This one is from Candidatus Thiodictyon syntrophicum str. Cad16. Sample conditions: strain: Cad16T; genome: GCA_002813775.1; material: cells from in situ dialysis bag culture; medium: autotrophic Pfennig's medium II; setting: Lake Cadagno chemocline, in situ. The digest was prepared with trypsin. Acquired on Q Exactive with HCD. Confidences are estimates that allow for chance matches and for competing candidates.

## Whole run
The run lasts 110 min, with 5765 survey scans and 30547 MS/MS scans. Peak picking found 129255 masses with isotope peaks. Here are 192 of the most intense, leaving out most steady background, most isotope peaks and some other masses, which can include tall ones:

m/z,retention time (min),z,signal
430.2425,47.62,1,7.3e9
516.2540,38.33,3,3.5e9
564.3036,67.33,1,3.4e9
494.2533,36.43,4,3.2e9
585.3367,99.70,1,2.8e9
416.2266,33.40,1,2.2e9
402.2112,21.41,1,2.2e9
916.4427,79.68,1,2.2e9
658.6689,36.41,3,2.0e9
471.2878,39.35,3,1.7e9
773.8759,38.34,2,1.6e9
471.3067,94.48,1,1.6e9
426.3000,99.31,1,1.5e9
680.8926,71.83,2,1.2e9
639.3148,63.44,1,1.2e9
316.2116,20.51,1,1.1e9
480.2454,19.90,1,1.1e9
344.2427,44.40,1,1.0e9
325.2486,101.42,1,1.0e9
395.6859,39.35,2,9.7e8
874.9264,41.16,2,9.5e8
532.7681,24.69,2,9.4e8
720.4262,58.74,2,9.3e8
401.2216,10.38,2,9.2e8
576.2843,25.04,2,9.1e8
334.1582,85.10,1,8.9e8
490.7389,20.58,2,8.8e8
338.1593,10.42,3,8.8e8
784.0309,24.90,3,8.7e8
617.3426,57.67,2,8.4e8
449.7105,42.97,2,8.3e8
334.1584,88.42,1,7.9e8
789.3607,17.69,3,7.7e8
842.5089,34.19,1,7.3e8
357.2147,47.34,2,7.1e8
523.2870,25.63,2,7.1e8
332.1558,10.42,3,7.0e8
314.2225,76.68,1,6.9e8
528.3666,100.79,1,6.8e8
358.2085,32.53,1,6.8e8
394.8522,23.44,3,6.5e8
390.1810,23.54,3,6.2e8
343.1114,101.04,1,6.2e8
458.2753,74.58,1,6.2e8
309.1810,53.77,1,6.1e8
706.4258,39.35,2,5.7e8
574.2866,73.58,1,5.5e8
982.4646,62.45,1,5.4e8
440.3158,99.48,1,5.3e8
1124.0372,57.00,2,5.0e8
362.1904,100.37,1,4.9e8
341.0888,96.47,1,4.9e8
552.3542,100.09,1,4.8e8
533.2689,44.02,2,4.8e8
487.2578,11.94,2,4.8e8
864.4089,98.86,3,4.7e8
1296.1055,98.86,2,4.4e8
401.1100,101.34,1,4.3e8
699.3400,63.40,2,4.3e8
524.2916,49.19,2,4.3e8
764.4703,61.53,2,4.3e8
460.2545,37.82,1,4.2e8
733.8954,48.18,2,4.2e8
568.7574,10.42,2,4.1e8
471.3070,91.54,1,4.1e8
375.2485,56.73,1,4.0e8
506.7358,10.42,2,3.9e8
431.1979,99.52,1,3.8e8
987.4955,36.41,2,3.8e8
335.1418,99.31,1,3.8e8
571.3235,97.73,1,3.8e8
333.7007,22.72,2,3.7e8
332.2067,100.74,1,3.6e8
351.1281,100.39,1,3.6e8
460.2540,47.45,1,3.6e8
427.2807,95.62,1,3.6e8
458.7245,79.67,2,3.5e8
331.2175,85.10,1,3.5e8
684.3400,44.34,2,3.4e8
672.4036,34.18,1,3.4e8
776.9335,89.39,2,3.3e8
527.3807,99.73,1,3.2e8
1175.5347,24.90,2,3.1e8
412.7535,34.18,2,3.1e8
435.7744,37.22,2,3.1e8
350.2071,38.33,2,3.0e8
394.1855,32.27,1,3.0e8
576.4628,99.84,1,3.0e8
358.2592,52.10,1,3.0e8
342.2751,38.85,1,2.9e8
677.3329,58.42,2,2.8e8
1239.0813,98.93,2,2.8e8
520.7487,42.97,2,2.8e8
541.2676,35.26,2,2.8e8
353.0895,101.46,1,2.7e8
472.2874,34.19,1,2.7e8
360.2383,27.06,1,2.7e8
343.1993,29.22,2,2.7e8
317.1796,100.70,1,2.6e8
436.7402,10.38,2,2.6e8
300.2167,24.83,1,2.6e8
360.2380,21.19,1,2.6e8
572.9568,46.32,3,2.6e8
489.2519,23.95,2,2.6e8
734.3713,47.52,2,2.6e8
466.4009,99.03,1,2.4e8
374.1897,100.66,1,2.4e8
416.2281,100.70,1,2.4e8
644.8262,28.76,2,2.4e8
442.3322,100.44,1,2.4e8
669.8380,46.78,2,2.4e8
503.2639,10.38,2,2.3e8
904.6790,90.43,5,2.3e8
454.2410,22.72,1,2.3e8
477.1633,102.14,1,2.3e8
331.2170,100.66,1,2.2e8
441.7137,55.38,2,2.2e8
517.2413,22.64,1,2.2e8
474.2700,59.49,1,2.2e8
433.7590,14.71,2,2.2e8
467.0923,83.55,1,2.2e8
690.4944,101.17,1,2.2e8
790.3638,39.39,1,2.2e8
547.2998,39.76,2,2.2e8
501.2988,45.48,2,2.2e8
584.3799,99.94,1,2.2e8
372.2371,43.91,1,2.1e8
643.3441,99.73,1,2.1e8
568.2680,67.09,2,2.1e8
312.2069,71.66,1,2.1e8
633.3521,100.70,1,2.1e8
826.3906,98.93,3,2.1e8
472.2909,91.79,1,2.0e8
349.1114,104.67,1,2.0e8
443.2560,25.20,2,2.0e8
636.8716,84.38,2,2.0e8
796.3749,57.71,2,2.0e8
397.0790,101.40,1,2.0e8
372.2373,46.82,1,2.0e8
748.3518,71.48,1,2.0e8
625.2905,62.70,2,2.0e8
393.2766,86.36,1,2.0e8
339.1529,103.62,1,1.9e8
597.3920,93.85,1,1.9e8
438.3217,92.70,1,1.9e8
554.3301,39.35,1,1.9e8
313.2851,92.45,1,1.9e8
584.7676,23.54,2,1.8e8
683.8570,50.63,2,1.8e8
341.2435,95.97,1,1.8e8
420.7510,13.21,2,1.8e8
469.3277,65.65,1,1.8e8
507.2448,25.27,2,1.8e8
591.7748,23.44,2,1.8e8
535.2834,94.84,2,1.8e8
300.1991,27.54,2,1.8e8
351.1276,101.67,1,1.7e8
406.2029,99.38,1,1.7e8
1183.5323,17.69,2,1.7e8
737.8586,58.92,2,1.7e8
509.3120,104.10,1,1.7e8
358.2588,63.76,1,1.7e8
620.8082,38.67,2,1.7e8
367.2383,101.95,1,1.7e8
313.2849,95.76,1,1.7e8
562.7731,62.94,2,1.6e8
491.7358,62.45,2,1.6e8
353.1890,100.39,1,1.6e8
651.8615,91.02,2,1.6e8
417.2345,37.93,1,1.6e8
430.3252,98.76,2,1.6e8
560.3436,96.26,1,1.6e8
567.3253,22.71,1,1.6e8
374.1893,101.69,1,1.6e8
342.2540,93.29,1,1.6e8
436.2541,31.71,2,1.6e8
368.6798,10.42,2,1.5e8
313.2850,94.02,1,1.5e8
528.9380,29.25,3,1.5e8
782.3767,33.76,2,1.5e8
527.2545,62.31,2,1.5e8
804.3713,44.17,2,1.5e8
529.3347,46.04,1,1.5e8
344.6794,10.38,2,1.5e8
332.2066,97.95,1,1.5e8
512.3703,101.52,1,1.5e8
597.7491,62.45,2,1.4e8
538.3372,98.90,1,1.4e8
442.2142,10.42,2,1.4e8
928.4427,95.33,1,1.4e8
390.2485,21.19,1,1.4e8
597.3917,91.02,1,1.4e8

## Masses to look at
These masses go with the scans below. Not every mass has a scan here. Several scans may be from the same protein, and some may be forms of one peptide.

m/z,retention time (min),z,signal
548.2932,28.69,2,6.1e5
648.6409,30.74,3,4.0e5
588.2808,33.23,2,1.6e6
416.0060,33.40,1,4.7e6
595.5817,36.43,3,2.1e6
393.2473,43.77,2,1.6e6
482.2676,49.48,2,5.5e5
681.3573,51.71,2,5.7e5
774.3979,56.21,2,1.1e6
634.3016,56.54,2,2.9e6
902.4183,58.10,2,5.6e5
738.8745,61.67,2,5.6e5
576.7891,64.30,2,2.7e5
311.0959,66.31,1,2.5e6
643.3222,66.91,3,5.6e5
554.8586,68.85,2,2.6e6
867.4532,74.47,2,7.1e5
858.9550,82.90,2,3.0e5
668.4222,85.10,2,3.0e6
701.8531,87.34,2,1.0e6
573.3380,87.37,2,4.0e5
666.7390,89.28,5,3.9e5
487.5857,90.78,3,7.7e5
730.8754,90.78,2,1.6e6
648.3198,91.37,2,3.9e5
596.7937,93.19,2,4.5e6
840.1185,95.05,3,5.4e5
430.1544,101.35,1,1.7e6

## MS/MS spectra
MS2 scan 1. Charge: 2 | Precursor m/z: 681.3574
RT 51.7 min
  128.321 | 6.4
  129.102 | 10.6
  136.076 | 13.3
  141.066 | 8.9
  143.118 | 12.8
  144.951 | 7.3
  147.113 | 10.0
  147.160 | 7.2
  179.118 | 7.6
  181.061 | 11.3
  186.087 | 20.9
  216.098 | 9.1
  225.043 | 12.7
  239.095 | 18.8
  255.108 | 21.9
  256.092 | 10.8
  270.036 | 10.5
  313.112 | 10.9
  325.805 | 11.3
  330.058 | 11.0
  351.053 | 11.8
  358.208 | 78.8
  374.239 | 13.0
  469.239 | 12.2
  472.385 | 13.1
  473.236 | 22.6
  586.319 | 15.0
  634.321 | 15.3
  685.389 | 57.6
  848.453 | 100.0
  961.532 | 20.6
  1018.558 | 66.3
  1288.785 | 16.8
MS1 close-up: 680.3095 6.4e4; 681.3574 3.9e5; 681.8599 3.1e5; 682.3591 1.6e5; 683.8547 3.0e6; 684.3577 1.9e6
Fragment ions: y(1)-H2O = 129.102; Imm-Y = 136.076; y(1) = 147.113; b(2) = 186.087; SAG internal = 216.098; b(3)-H2O = 255.108; b(3)-NH3 = 256.092; y(4) = 358.208; y(5) = 473.236; y(6) = 586.319; y(7) = 685.389; y(8) = 848.453; y(9) = 961.532; y(10) = 1018.558
Assignment: ANSAGIYVLDGPGK
Reliability: 99%
Source protein: Alpha-amylase (THSYN_14005, A0A2K8U8L4, Candidatus Thiodictyon)

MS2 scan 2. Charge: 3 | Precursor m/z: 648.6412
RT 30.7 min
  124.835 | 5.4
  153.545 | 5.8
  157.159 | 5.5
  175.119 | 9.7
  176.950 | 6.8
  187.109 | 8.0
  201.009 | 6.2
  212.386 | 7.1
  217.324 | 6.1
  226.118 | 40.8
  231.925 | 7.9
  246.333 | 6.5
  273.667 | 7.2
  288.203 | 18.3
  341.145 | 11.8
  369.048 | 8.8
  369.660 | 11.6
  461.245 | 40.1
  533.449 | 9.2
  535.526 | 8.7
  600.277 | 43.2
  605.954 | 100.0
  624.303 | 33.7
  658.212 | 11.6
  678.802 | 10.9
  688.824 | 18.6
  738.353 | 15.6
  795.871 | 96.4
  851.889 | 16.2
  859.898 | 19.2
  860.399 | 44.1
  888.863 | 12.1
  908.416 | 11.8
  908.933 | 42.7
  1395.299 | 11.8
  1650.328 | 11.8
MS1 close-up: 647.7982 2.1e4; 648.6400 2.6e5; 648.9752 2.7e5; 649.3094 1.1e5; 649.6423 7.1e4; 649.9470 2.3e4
Fragment ions: y(1) = 175.119; b(3) = 226.118; PQD internal = 341.145; y(4) = 461.245; y(16) 3+ = 605.954; y(11) 2+ = 624.303; y(12) 2+ = 688.824; y(13) 2+ = 738.353; y(14) 2+ = 795.871; y(15) 2+ = 859.898; y(16) 2+ = 908.416
Assignment: GAPQDVEGERDTLDQTGR
Reliability: 90%
Source protein: Alpha-amylase (THSYN_14005, A0A2K8U8L4, Candidatus Thiodictyon)

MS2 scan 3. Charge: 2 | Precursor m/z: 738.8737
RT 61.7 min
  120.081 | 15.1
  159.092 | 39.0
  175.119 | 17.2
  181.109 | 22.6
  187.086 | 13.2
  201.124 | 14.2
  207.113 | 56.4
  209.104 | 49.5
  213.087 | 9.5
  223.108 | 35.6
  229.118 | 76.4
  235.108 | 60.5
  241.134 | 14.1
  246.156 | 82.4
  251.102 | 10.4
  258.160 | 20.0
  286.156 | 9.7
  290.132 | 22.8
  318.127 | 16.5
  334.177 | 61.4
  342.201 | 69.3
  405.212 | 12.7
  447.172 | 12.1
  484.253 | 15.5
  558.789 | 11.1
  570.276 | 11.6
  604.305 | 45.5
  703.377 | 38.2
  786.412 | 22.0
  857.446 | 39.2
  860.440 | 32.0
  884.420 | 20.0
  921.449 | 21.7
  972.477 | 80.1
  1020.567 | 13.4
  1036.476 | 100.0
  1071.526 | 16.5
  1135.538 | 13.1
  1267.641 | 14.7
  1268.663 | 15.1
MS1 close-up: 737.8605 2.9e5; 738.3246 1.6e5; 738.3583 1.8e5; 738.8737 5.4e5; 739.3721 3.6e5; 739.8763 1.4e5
Fragment ions: y(1) = 175.119; a(2) = 201.124; b(2) = 229.118; y(2) = 246.156; b(3) = 342.201; y(6) = 604.305; y(7) = 703.377; y(8)-CH4SO = 786.412; y(9)-CH4SO = 857.446; y(9) = 921.449; y(10)-CH4SO = 972.477; y(10) = 1036.476; y(11) = 1135.538
Assignment: LDLVDAM[Oxidation]VTAADAR
Reliability: 99%
Source protein: Dihydroxy-acid dehydratase (ilvD, A0A2K8U7H3, Candidatus Thiodictyon)

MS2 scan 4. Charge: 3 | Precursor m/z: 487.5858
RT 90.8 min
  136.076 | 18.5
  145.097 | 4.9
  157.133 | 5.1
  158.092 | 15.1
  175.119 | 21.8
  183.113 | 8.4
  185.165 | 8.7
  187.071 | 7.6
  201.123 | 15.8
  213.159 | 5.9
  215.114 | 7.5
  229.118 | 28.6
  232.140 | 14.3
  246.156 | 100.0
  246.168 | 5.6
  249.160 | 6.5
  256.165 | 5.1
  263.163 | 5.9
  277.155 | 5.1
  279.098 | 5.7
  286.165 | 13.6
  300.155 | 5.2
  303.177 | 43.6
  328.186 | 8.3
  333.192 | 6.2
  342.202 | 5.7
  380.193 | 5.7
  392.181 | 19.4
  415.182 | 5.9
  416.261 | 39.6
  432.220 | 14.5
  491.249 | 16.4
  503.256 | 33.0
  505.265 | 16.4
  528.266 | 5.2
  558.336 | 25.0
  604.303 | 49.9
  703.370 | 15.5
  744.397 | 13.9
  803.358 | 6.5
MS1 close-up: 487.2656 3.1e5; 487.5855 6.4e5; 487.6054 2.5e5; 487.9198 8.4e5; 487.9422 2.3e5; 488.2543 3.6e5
Compared with scan 3, the neutral mass is about 16.00 Da lighter. The peaks in common include scan 3's b(2), b(3), y(1), y(2), y(6) and y(7).
Fragment ions: y(1)-NH3 = 158.092; y(1) = 175.119; LV-CO internal = 185.165; DA internal = 187.071; a(2) = 201.123; LV internal = 213.159; b(2) = 229.118; y(2) = 246.156; DLV internal = 328.186; b(3) = 342.202; y(4) = 432.220; y(5) = 503.256; y(6) = 604.303; y(7) = 703.370
Assignment: LDLVDAMVTAADAR
Reliability: 99%
Source protein: Dihydroxy-acid dehydratase (ilvD, A0A2K8U7H3, Candidatus Thiodictyon)

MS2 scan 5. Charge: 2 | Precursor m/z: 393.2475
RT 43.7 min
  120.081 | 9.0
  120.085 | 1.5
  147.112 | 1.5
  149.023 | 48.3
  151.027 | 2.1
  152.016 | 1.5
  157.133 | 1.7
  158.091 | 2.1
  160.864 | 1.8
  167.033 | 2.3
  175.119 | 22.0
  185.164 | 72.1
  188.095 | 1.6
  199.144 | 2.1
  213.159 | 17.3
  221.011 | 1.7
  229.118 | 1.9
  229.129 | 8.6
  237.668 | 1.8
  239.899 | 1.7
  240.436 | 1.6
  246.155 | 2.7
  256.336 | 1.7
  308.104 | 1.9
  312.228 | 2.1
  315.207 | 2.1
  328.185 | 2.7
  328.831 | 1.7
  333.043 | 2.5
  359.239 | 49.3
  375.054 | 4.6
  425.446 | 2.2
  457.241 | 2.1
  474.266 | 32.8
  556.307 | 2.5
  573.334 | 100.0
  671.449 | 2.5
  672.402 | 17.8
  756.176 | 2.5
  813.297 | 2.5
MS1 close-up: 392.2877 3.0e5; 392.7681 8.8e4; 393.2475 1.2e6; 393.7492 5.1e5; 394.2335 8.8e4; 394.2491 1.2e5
Fragment ions: y(1)-NH3 = 158.091; y(1) = 175.119; a(2) = 185.164; VV internal = 199.144; b(2) = 213.159; DL internal = 229.118; y(2)-NH3 = 229.129; y(2) = 246.155; b(3) = 312.228; VDL internal = 328.185; y(3) = 359.239; y(4)-NH3 = 457.241; y(4) = 474.266; y(5)-NH3 = 556.307; y(5) = 573.334; y(6) = 672.402
Assignment: LVVDLAR
Reliability: 99%
Source protein: Dihydroxy-acid dehydratase (ilvD, A0A2K8U7H3, Candidatus Thiodictyon)

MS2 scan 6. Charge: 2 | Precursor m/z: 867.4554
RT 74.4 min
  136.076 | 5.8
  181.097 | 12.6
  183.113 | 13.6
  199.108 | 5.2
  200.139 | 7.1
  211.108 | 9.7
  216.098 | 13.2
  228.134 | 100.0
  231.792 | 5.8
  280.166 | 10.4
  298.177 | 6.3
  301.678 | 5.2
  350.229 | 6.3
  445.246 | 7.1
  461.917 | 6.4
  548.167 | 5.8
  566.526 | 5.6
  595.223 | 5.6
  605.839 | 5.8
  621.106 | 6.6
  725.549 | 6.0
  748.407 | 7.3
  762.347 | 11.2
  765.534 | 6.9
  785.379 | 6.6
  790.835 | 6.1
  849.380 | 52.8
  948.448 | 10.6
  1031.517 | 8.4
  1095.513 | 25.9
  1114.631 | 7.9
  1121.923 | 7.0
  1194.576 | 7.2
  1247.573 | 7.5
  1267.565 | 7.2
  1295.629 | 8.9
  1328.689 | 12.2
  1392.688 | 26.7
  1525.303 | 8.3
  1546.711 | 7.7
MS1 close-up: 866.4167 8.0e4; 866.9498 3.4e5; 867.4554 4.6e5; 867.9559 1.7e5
Fragment ions: PT-H2O internal = 181.097; PT internal = 199.108; a(2) = 200.139; b(2)-NH3 = 211.108; b(2) = 228.134; PTV-H2O internal = 280.166; PTV internal = 298.177; PTVF internal = 445.246; y(8) = 762.347; y(9)-CH4SO = 785.379; y(9) = 849.380; y(10) = 948.448; y(11)-CH4SO = 1031.517; y(11) = 1095.513; y(12) = 1194.576; y(13) = 1295.629; y(14)-CH4SO = 1328.689; y(14) = 1392.688
Assignment: LNIPTVFVSGGPM[Oxidation]EAGK via the M+1 peak
Reliability: 99%
Source protein: Dihydroxy-acid dehydratase (ilvD, A0A2K8U7H3, Candidatus Thiodictyon)

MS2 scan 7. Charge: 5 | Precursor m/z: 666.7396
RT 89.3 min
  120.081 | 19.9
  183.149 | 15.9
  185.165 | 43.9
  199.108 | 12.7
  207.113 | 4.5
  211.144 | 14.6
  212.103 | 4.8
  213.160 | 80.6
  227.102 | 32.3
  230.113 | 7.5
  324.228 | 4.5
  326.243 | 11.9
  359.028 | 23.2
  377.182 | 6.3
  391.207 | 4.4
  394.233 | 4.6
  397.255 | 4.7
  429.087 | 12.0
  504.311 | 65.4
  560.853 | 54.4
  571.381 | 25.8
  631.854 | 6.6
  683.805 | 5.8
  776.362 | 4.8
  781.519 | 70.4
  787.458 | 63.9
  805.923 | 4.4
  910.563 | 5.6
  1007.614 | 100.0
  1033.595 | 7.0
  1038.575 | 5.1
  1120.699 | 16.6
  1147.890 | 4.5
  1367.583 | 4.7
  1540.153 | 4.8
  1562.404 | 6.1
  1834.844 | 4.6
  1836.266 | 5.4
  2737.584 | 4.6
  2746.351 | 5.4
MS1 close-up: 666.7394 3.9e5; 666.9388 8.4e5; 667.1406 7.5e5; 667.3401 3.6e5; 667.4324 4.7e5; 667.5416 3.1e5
Fragment ions: Imm-F = 120.081; b(3)-H2O = 212.103; b(3) = 230.113; y(7) 2+ = 394.233; y(3) = 397.255; y(11) 2+ = 631.854; y(7) = 787.458; y(14) 2+ = 805.923; y(9) = 1033.595
Assignment: ATGM[Oxidation]TDGDFDKPIIAVANSFTQFVPGHVHLK
Reliability: 60%
Source protein: Dihydroxy-acid dehydratase (ilvD, A0A2K8U7H3, Candidatus Thiodictyon), if the peptide is right

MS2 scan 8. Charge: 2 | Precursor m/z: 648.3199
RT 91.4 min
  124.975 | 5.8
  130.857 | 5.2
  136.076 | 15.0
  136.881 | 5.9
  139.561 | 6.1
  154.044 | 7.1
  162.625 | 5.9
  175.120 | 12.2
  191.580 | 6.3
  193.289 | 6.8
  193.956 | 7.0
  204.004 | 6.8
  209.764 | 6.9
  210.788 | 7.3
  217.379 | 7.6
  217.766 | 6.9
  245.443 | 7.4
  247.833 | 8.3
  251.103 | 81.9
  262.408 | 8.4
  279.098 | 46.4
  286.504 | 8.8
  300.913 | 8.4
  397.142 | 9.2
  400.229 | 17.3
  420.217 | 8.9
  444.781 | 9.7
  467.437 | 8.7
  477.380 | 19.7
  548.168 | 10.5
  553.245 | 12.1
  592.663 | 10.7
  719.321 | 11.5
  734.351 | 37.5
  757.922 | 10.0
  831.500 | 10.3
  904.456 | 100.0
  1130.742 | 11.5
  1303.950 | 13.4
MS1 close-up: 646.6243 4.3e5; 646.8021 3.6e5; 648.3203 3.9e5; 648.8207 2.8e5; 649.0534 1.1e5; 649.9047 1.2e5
Fragment ions: Imm-Y = 136.076; y(1) = 175.120; a(2) = 251.103; b(2) = 279.098; y(6) = 734.351; y(8) = 904.456
Assignment: DYLGIMDELAR
Reliability: 75%
Source protein: Phosphoenolpyruvate carboxylase (ppc, A0A2K8UDP2, Candidatus Thiodictyon), if the peptide is right

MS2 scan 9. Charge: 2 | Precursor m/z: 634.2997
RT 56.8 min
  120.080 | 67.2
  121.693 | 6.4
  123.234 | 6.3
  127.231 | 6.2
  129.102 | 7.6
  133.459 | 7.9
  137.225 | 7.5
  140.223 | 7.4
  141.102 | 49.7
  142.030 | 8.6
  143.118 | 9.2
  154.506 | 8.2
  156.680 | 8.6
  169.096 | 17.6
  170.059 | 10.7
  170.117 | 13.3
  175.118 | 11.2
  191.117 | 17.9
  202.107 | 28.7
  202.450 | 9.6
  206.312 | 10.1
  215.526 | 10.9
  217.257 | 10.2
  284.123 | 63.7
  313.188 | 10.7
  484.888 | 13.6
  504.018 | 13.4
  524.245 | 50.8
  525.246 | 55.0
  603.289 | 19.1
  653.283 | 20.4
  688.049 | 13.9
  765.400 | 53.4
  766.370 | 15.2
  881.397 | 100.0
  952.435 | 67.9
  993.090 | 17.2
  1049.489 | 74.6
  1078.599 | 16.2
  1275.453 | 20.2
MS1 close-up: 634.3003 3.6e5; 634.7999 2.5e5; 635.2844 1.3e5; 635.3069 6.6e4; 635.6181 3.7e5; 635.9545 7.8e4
Fragment ions: Imm-F = 120.080; AP-CO internal = 141.102; AP internal = 169.096; y(1) = 175.118; a(2) = 191.117; PAD internal = 284.123; y(4) = 524.245; y(9) 2+ = 525.246; y(5) = 653.283; y(6) = 766.370; y(7) = 881.397; y(8) = 952.435; y(9) = 1049.489
Assignment: FAPADLEGYER
Reliability: 99%
Source protein: Phytoene dehydrogenase (crtI, G5CKL0, Candidatus Thiodictyon)

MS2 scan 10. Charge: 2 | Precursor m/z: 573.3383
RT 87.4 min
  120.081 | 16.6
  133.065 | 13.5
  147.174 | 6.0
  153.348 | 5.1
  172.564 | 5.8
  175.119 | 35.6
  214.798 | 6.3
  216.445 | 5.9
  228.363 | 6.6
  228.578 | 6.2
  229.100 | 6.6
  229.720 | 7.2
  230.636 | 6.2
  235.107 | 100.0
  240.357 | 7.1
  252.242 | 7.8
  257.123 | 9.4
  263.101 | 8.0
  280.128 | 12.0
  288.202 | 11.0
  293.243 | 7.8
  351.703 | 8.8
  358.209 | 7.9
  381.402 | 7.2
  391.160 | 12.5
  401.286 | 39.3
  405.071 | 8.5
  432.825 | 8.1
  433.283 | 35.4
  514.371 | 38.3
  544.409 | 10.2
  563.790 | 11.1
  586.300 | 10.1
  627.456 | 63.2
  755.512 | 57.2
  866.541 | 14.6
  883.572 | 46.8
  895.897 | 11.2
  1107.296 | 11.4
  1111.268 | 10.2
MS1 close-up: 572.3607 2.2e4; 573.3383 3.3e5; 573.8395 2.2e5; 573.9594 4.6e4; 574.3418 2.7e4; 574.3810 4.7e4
Fragment ions: Imm-F = 120.081; y(1) = 175.119; a(2) = 235.107; QQ internal = 257.123; b(2) = 263.101; y(2) = 288.202; b(3) = 391.160; y(3) = 401.286; y(4) = 514.371; y(5) = 627.456; y(6) = 755.512; y(7)-NH3 = 866.541; y(7) = 883.572
Assignment: DFQQLLIIR
Reliability: 99%
Source protein: Pantothenate synthetase (panC, A0A2K8UAL6, Candidatus Thiodictyon)

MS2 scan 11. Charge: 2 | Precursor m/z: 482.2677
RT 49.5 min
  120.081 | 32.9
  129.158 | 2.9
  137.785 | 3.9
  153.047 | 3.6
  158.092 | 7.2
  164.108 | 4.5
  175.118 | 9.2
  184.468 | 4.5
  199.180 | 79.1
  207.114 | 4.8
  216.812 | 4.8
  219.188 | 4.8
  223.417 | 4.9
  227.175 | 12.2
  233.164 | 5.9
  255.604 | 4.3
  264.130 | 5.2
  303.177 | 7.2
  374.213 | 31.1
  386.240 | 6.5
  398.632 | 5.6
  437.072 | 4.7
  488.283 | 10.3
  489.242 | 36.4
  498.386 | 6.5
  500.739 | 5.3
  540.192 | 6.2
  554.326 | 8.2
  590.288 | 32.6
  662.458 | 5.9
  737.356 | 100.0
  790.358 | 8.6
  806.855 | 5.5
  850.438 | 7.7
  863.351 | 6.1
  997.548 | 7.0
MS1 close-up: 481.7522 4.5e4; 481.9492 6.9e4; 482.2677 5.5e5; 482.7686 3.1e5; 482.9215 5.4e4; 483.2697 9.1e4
Fragment ions: Imm-F = 120.081; y(1)-NH3 = 158.092; y(1) = 175.118; a(2) = 199.180; b(2) = 227.175; y(3) = 303.177; y(4) = 374.213; y(5) = 489.242; y(6) = 590.288; y(7) = 737.356; y(8) = 850.438
Assignment: LLFTDAAGR
Reliability: 99%
Source protein: Alpha-amylase (THSYN_14005, A0A2K8U8L4, Candidatus Thiodictyon)

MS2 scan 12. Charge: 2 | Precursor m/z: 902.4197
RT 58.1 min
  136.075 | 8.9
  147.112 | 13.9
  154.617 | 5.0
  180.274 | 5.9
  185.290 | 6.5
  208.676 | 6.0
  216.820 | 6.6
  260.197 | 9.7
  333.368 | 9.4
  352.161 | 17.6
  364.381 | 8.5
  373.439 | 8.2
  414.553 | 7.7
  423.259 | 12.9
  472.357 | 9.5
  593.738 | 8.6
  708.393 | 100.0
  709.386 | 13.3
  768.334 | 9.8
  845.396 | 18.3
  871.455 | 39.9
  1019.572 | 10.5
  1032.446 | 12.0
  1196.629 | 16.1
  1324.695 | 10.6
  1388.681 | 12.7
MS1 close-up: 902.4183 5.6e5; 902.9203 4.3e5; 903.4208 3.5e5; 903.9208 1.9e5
Fragment ions: Imm-Y = 136.075; y(1) = 147.112; y(2) = 260.197; b(5)-CH4SO = 352.161; y(3) = 423.259; y(6) = 708.393; y(14) 2+ = 845.396; y(7) = 871.455; b(10)-CH4SO = 1032.446; y(11) = 1388.681
Assignment: GGPGM[Oxidation]QEM[Oxidation]LYPTSYLK
Reliability: 90%
Source protein: Dihydroxy-acid dehydratase (ilvD, A0A2K8U7H3, Candidatus Thiodictyon)

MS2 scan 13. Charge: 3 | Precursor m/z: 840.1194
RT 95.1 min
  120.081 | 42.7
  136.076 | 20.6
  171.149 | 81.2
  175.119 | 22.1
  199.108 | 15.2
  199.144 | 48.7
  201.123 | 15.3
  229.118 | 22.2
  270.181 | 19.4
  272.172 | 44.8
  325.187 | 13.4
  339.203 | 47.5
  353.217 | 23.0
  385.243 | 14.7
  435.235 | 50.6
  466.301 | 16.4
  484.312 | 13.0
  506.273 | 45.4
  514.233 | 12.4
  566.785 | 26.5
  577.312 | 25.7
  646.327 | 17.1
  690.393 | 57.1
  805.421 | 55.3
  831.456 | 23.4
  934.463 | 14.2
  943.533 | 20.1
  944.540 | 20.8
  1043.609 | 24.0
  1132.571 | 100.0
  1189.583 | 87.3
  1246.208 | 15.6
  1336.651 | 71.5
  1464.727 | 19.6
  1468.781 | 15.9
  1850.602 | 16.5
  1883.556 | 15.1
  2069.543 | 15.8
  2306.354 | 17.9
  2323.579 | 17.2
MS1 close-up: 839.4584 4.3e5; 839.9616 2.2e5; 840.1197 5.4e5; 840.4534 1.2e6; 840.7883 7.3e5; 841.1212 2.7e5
Fragment ions: Imm-F = 120.081; Imm-Y = 136.076; a(2) = 171.149; y(1) = 175.119; PT internal = 199.108; b(2) = 199.144; DL-CO internal = 201.123; DL internal = 229.118; b(3) = 270.181; y(2) = 272.172; NPL internal = 325.187; PLQ internal = 339.203; b(4)-H2O = 353.217; VATI internal = 385.243; y(3) = 435.235; b(5)-H2O = 466.301; b(5) = 484.312; y(4) = 506.273; y(10) 2+ = 566.785; y(5) = 577.312; y(6) = 690.393; y(7) = 805.421; y(8) = 934.463; y(10) = 1132.571; y(11) = 1189.583; y(12) = 1336.651
Assignment: VVATIFVNPLQFGPTEDLAAYPR
Reliability: 99%
Source protein: Pantothenate synthetase (panC, A0A2K8UAL6, Candidatus Thiodictyon)

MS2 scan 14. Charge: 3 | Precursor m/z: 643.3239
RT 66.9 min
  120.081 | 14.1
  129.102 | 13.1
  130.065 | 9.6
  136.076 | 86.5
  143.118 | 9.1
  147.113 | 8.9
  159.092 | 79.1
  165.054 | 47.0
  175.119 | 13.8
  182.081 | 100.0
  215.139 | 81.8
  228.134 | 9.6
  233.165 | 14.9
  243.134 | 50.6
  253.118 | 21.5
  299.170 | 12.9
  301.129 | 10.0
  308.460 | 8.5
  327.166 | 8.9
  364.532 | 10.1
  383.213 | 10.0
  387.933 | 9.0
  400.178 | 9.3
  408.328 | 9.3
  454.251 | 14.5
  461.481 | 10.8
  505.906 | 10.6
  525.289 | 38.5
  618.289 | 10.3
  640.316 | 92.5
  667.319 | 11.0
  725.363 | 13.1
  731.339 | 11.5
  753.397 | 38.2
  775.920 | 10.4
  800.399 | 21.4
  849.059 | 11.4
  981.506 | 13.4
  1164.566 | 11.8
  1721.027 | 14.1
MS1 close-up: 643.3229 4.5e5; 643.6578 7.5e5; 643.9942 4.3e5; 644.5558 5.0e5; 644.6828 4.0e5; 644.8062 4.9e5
Fragment ions: Imm-Y = 136.076; y(1) = 175.119; a(2) = 215.139; b(2) = 243.134; PGAT internal = 327.166; y(3) = 383.213; y(4) = 454.251; y(5) = 525.289; PGATYQ internal = 618.289; y(6) = 640.316; y(7) = 753.397; y(9) = 981.506
Assignment: LESPGATYQDLIDAAHAR
Reliability: 90%
Source protein: Alpha-amylase (THSYN_14005, A0A2K8U8L4, Candidatus Thiodictyon)

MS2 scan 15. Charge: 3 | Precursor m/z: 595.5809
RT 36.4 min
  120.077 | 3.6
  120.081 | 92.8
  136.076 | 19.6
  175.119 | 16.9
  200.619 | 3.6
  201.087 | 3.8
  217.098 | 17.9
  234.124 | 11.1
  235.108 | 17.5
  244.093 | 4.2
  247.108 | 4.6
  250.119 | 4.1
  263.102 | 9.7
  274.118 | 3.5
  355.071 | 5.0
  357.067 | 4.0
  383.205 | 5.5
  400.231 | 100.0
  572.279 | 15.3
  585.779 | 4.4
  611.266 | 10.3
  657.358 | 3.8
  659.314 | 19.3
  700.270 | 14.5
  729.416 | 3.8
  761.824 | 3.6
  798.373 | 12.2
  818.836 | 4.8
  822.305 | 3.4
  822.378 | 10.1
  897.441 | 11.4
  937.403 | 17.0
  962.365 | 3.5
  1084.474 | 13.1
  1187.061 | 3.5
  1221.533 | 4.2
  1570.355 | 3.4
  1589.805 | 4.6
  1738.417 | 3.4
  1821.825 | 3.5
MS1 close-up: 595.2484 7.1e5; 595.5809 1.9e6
Fragment ions: Imm-F = 120.081; Imm-Y = 136.076; y(1) = 175.119; y(3) 2+ = 200.619; a(2) = 235.108; b(2) = 263.102; y(3)-NH3 = 383.205; y(3) = 400.231; y(5) = 572.279; y(10) 2+ = 611.266; y(6) = 659.314; b(6) = 700.270; y(14) 2+ = 818.836; y(7) = 822.378; y(8) = 937.403; b(8) = 962.365; y(9) = 1084.474; y(10) = 1221.533
Assignment: FDNGEHFDYSGDPQR via the M+1 peak
Reliability: 99%
Source protein: Phytoene dehydrogenase (crtI, G5CKL0, Candidatus Thiodictyon)

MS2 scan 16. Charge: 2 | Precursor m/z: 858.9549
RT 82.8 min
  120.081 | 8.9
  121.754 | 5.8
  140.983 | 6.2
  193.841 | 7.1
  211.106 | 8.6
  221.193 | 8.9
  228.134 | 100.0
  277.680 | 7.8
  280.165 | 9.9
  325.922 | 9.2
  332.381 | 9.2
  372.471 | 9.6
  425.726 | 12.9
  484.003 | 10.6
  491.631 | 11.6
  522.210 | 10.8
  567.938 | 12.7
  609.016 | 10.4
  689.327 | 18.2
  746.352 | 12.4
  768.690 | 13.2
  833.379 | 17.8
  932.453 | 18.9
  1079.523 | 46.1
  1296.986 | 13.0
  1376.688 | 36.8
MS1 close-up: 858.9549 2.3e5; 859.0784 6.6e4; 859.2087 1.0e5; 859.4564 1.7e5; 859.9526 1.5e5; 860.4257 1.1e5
Fragment ions: Imm-F = 120.081; b(2)-NH3 = 211.106; b(2) = 228.134; y(7) = 689.327; y(8) = 746.352; y(9) = 833.379; y(10) = 932.453; y(11) = 1079.523; y(14) = 1376.688
Assignment: LNIPTVFVSGGPMEAGK
Reliability: 90%
Source protein: Dihydroxy-acid dehydratase (ilvD, A0A2K8U7H3, Candidatus Thiodictyon)

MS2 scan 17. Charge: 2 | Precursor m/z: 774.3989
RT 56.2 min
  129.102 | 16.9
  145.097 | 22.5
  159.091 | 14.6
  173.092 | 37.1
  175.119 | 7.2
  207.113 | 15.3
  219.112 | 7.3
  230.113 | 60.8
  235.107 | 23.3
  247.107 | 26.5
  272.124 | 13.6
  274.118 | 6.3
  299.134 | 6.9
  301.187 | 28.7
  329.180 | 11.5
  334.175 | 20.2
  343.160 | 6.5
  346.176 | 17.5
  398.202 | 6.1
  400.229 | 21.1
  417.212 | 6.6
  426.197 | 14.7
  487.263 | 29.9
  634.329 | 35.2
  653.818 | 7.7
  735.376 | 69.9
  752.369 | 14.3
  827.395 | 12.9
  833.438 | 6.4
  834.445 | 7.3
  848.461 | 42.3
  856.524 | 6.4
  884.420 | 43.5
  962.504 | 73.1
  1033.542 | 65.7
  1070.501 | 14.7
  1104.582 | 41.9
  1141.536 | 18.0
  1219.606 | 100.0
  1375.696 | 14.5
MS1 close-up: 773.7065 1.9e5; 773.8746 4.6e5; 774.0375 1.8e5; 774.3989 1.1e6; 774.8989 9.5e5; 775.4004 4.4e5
Fragment ions: a(2) = 145.097; b(2) = 173.092; y(1) = 175.119; FS-CO internal = 207.113; b(3) = 230.113; FS internal = 235.107; GVD internal = 272.124; a(4) = 301.187; b(4) = 329.180; AGVD internal = 343.160; y(4) = 400.229; b(5)-H2O = 426.197; y(5) = 487.263; y(6) = 634.329; y(7) = 735.376; y(8) = 848.461; y(9) = 962.504; y(10) = 1033.542; y(11) = 1104.582; y(12) = 1219.606; y(14) = 1375.696
Assignment: TAGVDAANLTFSGPAR
Reliability: 99%
Source protein: Dihydroxy-acid dehydratase (ilvD, A0A2K8U7H3, Candidatus Thiodictyon)

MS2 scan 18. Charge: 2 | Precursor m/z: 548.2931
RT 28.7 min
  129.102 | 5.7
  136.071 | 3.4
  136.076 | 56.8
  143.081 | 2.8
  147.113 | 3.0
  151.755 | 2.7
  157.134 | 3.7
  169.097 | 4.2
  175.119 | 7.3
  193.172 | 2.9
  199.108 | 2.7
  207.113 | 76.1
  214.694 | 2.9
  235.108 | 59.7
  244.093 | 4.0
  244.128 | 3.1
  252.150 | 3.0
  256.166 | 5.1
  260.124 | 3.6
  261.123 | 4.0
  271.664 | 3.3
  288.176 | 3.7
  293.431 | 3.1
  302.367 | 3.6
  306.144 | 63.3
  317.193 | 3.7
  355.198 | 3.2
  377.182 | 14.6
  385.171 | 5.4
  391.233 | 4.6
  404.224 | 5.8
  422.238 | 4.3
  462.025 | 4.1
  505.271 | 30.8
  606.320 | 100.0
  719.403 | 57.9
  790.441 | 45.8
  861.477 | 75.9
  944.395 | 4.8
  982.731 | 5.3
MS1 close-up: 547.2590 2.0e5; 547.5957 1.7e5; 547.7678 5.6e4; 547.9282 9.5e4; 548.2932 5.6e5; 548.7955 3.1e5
Fragment ions: Imm-Y = 136.076; AA internal = 143.081; y(1) = 175.119; a(2) = 207.113; b(2) = 235.108; AAL internal = 256.166; TSA internal = 260.124; b(3) = 306.144; y(3) = 317.193; b(4) = 377.182; y(4) = 404.224; y(9)-H2O 2+ = 422.238; y(5) = 505.271; y(6) = 606.320; y(7) = 719.403; y(8) = 790.441; y(9) = 861.477
Assignment: AYAALTTSAAR
Reliability: 99%
Source protein: Dihydroxy-acid dehydratase (ilvD, A0A2K8U7H3, Candidatus Thiodictyon)

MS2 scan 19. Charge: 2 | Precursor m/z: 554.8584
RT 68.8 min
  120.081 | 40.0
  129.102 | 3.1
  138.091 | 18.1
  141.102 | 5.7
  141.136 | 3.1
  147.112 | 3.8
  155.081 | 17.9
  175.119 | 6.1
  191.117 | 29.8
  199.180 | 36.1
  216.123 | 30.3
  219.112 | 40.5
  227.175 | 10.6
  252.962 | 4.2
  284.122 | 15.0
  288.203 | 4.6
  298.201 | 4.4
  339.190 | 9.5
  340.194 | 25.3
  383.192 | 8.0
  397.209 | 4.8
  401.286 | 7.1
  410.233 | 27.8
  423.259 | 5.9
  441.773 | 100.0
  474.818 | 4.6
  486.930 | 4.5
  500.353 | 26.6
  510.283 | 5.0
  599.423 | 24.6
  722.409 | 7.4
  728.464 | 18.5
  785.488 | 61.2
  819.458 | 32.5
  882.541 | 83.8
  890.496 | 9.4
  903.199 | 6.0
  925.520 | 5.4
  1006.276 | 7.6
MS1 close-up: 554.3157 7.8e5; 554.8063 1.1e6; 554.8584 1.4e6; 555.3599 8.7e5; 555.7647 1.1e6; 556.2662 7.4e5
Fragment ions: PG internal = 155.081; y(1) = 175.119; a(2) = 199.180; b(2) = 227.175; PGE internal = 284.122; y(2) = 288.203; PGEV internal = 383.192; LPGE internal = 397.209; y(3) = 401.286; y(8) 2+ = 441.773; y(4) = 500.353; y(5) = 599.423; y(6) = 728.464; y(7) = 785.488; y(8) = 882.541
Assignment: ILPGEVVLIR
Reliability: 99%
Source protein: Dihydroxy-acid dehydratase (ilvD, A0A2K8U7H3, Candidatus Thiodictyon)

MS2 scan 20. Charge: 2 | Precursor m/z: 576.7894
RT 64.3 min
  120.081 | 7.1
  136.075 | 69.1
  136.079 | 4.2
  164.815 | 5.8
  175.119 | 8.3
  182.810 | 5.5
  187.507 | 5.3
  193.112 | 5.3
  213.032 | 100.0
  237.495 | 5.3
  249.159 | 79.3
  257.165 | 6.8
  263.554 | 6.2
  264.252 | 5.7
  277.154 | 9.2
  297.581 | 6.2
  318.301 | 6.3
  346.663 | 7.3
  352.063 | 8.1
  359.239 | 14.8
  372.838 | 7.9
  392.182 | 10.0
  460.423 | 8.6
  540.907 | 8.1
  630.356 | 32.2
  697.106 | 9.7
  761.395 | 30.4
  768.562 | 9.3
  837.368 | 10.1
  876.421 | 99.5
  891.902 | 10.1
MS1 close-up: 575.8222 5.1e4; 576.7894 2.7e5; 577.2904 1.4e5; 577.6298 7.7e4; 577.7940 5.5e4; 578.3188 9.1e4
Fragment ions: Imm-Y = 136.075; y(1) = 175.119; a(2) = 249.159; b(2) = 277.154; y(3) = 359.239; b(3) = 392.182; y(6) = 630.356; y(7) = 761.395; y(8) = 876.421
Assignment: YLDMGVDALR
Reliability: 99%
Source protein: Alpha-amylase (THSYN_14005, A0A2K8U8L4, Candidatus Thiodictyon)

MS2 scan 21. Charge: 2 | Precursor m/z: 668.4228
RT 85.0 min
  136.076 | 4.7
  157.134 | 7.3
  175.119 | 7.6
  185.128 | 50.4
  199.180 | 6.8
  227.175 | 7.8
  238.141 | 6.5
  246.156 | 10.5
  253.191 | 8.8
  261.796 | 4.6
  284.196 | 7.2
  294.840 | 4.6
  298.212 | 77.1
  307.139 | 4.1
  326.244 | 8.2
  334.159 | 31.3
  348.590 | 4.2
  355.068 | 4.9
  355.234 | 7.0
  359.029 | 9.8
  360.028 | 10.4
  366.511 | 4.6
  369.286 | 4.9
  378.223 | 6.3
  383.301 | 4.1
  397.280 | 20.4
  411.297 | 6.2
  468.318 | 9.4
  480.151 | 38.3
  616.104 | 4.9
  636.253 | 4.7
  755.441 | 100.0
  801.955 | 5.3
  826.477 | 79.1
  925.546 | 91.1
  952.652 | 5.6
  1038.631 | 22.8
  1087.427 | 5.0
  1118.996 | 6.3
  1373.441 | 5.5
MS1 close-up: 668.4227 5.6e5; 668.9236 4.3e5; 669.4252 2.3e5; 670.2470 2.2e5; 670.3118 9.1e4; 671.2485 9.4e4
Fragment ions: a(2) = 157.134; y(1) = 175.119; b(2) = 185.128; LL-CO internal = 199.180; LL internal = 227.175; y(2) = 246.156; LVA internal = 284.196; b(3) = 298.212; LLV internal = 326.244; y(7) 2+ = 378.223; a(4) = 383.301; ALLV internal = 397.280; b(4) = 411.297; y(7) = 755.441; y(8) = 826.477; y(9) = 925.546; y(10) = 1038.631
Assignment: IALLVAPAVLEAR
Reliability: 99%
Source protein: Dihydroxy-acid dehydratase (ilvD, A0A2K8U7H3, Candidatus Thiodictyon)

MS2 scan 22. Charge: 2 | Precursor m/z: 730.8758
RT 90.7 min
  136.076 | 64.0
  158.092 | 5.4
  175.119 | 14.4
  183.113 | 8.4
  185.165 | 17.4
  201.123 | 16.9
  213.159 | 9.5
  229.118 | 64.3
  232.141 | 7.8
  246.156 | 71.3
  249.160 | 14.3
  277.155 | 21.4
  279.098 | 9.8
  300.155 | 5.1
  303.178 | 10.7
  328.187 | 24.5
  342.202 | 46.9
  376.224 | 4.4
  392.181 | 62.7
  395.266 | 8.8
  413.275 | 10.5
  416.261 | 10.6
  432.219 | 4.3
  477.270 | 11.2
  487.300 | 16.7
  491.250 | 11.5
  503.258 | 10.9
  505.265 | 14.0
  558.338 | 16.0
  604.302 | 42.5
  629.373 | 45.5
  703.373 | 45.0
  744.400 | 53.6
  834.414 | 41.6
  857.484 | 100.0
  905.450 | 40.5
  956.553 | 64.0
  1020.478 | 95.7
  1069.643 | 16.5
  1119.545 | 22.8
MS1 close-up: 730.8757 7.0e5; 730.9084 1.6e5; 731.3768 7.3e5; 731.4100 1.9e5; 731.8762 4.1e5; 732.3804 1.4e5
Same neutral mass as scan 4, at another charge and at about the same time. Shared peaks include that scan's b(2), b(3), y(1), y(2), y(4), y(5), y(6) and y(7).
Fragment ions: y(1)-NH3 = 158.092; y(1) = 175.119; LV-CO internal = 185.165; a(2) = 201.123; LV internal = 213.159; b(2) = 229.118; y(2) = 246.156; DLV internal = 328.187; b(3) = 342.202; y(4) = 432.219; y(5) = 503.258; y(6) = 604.302; y(7) = 703.373; y(8) = 834.414; y(9) = 905.450; y(10) = 1020.478; y(11) = 1119.545
Assignment: LDLVDAMVTAADAR
Reliability: 99%
Source protein: Dihydroxy-acid dehydratase (ilvD, A0A2K8U7H3, Candidatus Thiodictyon)

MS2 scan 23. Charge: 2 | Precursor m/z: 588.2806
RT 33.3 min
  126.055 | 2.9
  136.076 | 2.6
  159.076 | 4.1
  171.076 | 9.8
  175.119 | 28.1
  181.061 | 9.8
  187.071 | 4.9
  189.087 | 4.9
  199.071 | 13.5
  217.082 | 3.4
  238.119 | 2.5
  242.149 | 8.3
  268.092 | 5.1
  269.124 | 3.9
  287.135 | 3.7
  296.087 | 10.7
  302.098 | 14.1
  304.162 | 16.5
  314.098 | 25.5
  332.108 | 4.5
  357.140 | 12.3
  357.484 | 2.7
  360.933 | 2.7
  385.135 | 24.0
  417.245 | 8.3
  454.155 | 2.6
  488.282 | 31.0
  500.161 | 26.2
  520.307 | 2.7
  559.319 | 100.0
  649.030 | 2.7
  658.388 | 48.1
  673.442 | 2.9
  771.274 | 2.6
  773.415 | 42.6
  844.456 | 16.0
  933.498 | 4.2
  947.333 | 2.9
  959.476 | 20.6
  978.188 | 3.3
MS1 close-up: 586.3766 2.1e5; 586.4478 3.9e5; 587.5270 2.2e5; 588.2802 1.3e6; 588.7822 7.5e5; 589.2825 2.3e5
Fragment ions: DA-CO internal = 159.076; y(1) = 175.119; DA internal = 187.071; a(2) = 189.087; b(2)-H2O = 199.071; b(2) = 217.082; VAA internal = 242.149; y(2)-NH3 = 287.135; DAD internal = 302.098; y(2) = 304.162; b(3)-H2O = 314.098; b(3) = 332.108; b(4)-H2O = 385.135; y(3) = 417.245; y(4) = 488.282; b(5)-H2O = 500.161; y(5) = 559.319; y(6) = 658.388; y(7) = 773.415; y(8) = 844.456; y(9) = 959.476
Assignment: ESDADVAAIER
Reliability: 99%
Source protein: Dihydroxy-acid dehydratase (ilvD, A0A2K8U7H3, Candidatus Thiodictyon)

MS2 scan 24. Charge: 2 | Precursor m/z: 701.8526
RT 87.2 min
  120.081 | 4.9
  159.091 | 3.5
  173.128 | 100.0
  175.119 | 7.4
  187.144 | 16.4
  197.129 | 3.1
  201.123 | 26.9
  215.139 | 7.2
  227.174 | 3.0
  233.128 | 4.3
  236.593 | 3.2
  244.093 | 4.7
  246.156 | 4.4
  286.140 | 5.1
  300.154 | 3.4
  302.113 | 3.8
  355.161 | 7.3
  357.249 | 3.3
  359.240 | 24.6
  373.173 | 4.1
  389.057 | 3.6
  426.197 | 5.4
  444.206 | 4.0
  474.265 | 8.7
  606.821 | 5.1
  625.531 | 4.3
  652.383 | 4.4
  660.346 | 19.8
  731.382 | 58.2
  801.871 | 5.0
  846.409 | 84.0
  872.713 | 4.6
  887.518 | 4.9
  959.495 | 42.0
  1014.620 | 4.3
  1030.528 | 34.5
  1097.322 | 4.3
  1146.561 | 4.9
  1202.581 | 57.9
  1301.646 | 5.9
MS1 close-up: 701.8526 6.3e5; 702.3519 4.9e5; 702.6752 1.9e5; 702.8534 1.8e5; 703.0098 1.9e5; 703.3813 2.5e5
Fragment ions: Imm-W = 159.091; a(2) = 173.128; y(1) = 175.119; b(2) = 201.123; GDA internal = 244.093; y(2) = 246.156; LGD internal = 286.140; DAL internal = 300.154; WD internal = 302.113; b(4)-H2O = 355.161; y(3) = 359.240; b(4) = 373.173; b(5)-H2O = 426.197; b(5) = 444.206; y(4) = 474.265; y(5) = 660.346; y(6) = 731.382; y(7) = 846.409; y(8) = 959.495; y(9) = 1030.528; y(11) = 1202.581
Assignment: SLGDALDAWDIAR
Reliability: 99%
Source protein: Dihydroxy-acid dehydratase (ilvD, A0A2K8U7H3, Candidatus Thiodictyon)

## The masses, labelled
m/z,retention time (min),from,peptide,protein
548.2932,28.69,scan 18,AYAALTTSAAR,ilvD
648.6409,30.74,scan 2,GAPQDVEGERDTLDQTGR,Alpha-amylase (A0A2K8U8L4)
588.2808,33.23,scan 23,ESDADVAAIER,ilvD
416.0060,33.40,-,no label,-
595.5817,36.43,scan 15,FDNGEHFDYSGDPQR via the M+1 peak,crtI
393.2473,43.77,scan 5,LVVDLAR,ilvD
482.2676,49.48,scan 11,LLFTDAAGR,Alpha-amylase (A0A2K8U8L4)
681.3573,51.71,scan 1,ANSAGIYVLDGPGK,Alpha-amylase (A0A2K8U8L4)
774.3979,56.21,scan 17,TAGVDAANLTFSGPAR,ilvD
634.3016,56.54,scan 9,FAPADLEGYER,crtI
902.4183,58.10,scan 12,GGPGM[Oxidation]QEM[Oxidation]LYPTSYLK,ilvD
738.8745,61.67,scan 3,LDLVDAM[Oxidation]VTAADAR,ilvD
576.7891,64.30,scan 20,YLDMGVDALR,Alpha-amylase (A0A2K8U8L4)
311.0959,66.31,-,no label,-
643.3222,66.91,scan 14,LESPGATYQDLIDAAHAR,Alpha-amylase (A0A2K8U8L4)
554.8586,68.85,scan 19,ILPGEVVLIR,ilvD
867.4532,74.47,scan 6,LNIPTVFVSGGPM[Oxidation]EAGK via the M+1 peak,ilvD
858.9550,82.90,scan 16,LNIPTVFVSGGPMEAGK,ilvD
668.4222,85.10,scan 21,IALLVAPAVLEAR,ilvD
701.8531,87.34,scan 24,SLGDALDAWDIAR,ilvD
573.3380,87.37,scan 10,DFQQLLIIR,panC
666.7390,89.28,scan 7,ATGM[Oxidation]TDGDFDKPIIAVANSFTQFVPGHVHLK (uncertain),"ilvD, if the peptide is right"
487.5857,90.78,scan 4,LDLVDAMVTAADAR,ilvD
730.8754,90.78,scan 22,LDLVDAMVTAADAR,ilvD
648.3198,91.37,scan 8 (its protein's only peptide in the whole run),DYLGIMDELAR (uncertain),"ppc, if the peptide is right (rests on one peptide)"
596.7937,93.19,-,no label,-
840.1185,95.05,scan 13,VVATIFVNPLQFGPTEDLAAYPR,panC
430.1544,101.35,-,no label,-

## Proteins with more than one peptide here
- Scans 1, 2, 11, 14 and 20: 5 peptides of Alpha-amylase (THSYN_14005, A0A2K8U8L4, Candidatus Thiodictyon). These scans cover residues 69-77, 225-242, 406-415, 582-599 and 708-721 of its 730 residues.
- Scans 3, 4, 5, 6, 12, 16, 17, 18, 19, 21, 22, 23 and 24: 10 peptides of Dihydroxy-acid dehydratase (ilvD, A0A2K8U7H3, Candidatus Thiodictyon). These scans cover residues 136-152, 163-187, 239-245, 357-369, 440-455, 472-481, 487-502, 558-570 and 597-607 of its 617 residues. Scan 7 may belong here too.
- Scans 9 and 15: 2 peptides of Phytoene dehydrogenase (crtI, G5CKL0, Candidatus Thiodictyon). These scans cover residues 87-101 and 109-119 of its 489 residues.
- Scans 10 and 13: 2 peptides of Pantothenate synthetase (panC, A0A2K8UAL6, Candidatus Thiodictyon). These scans cover residues 51-73 and 152-160 of its 284 residues.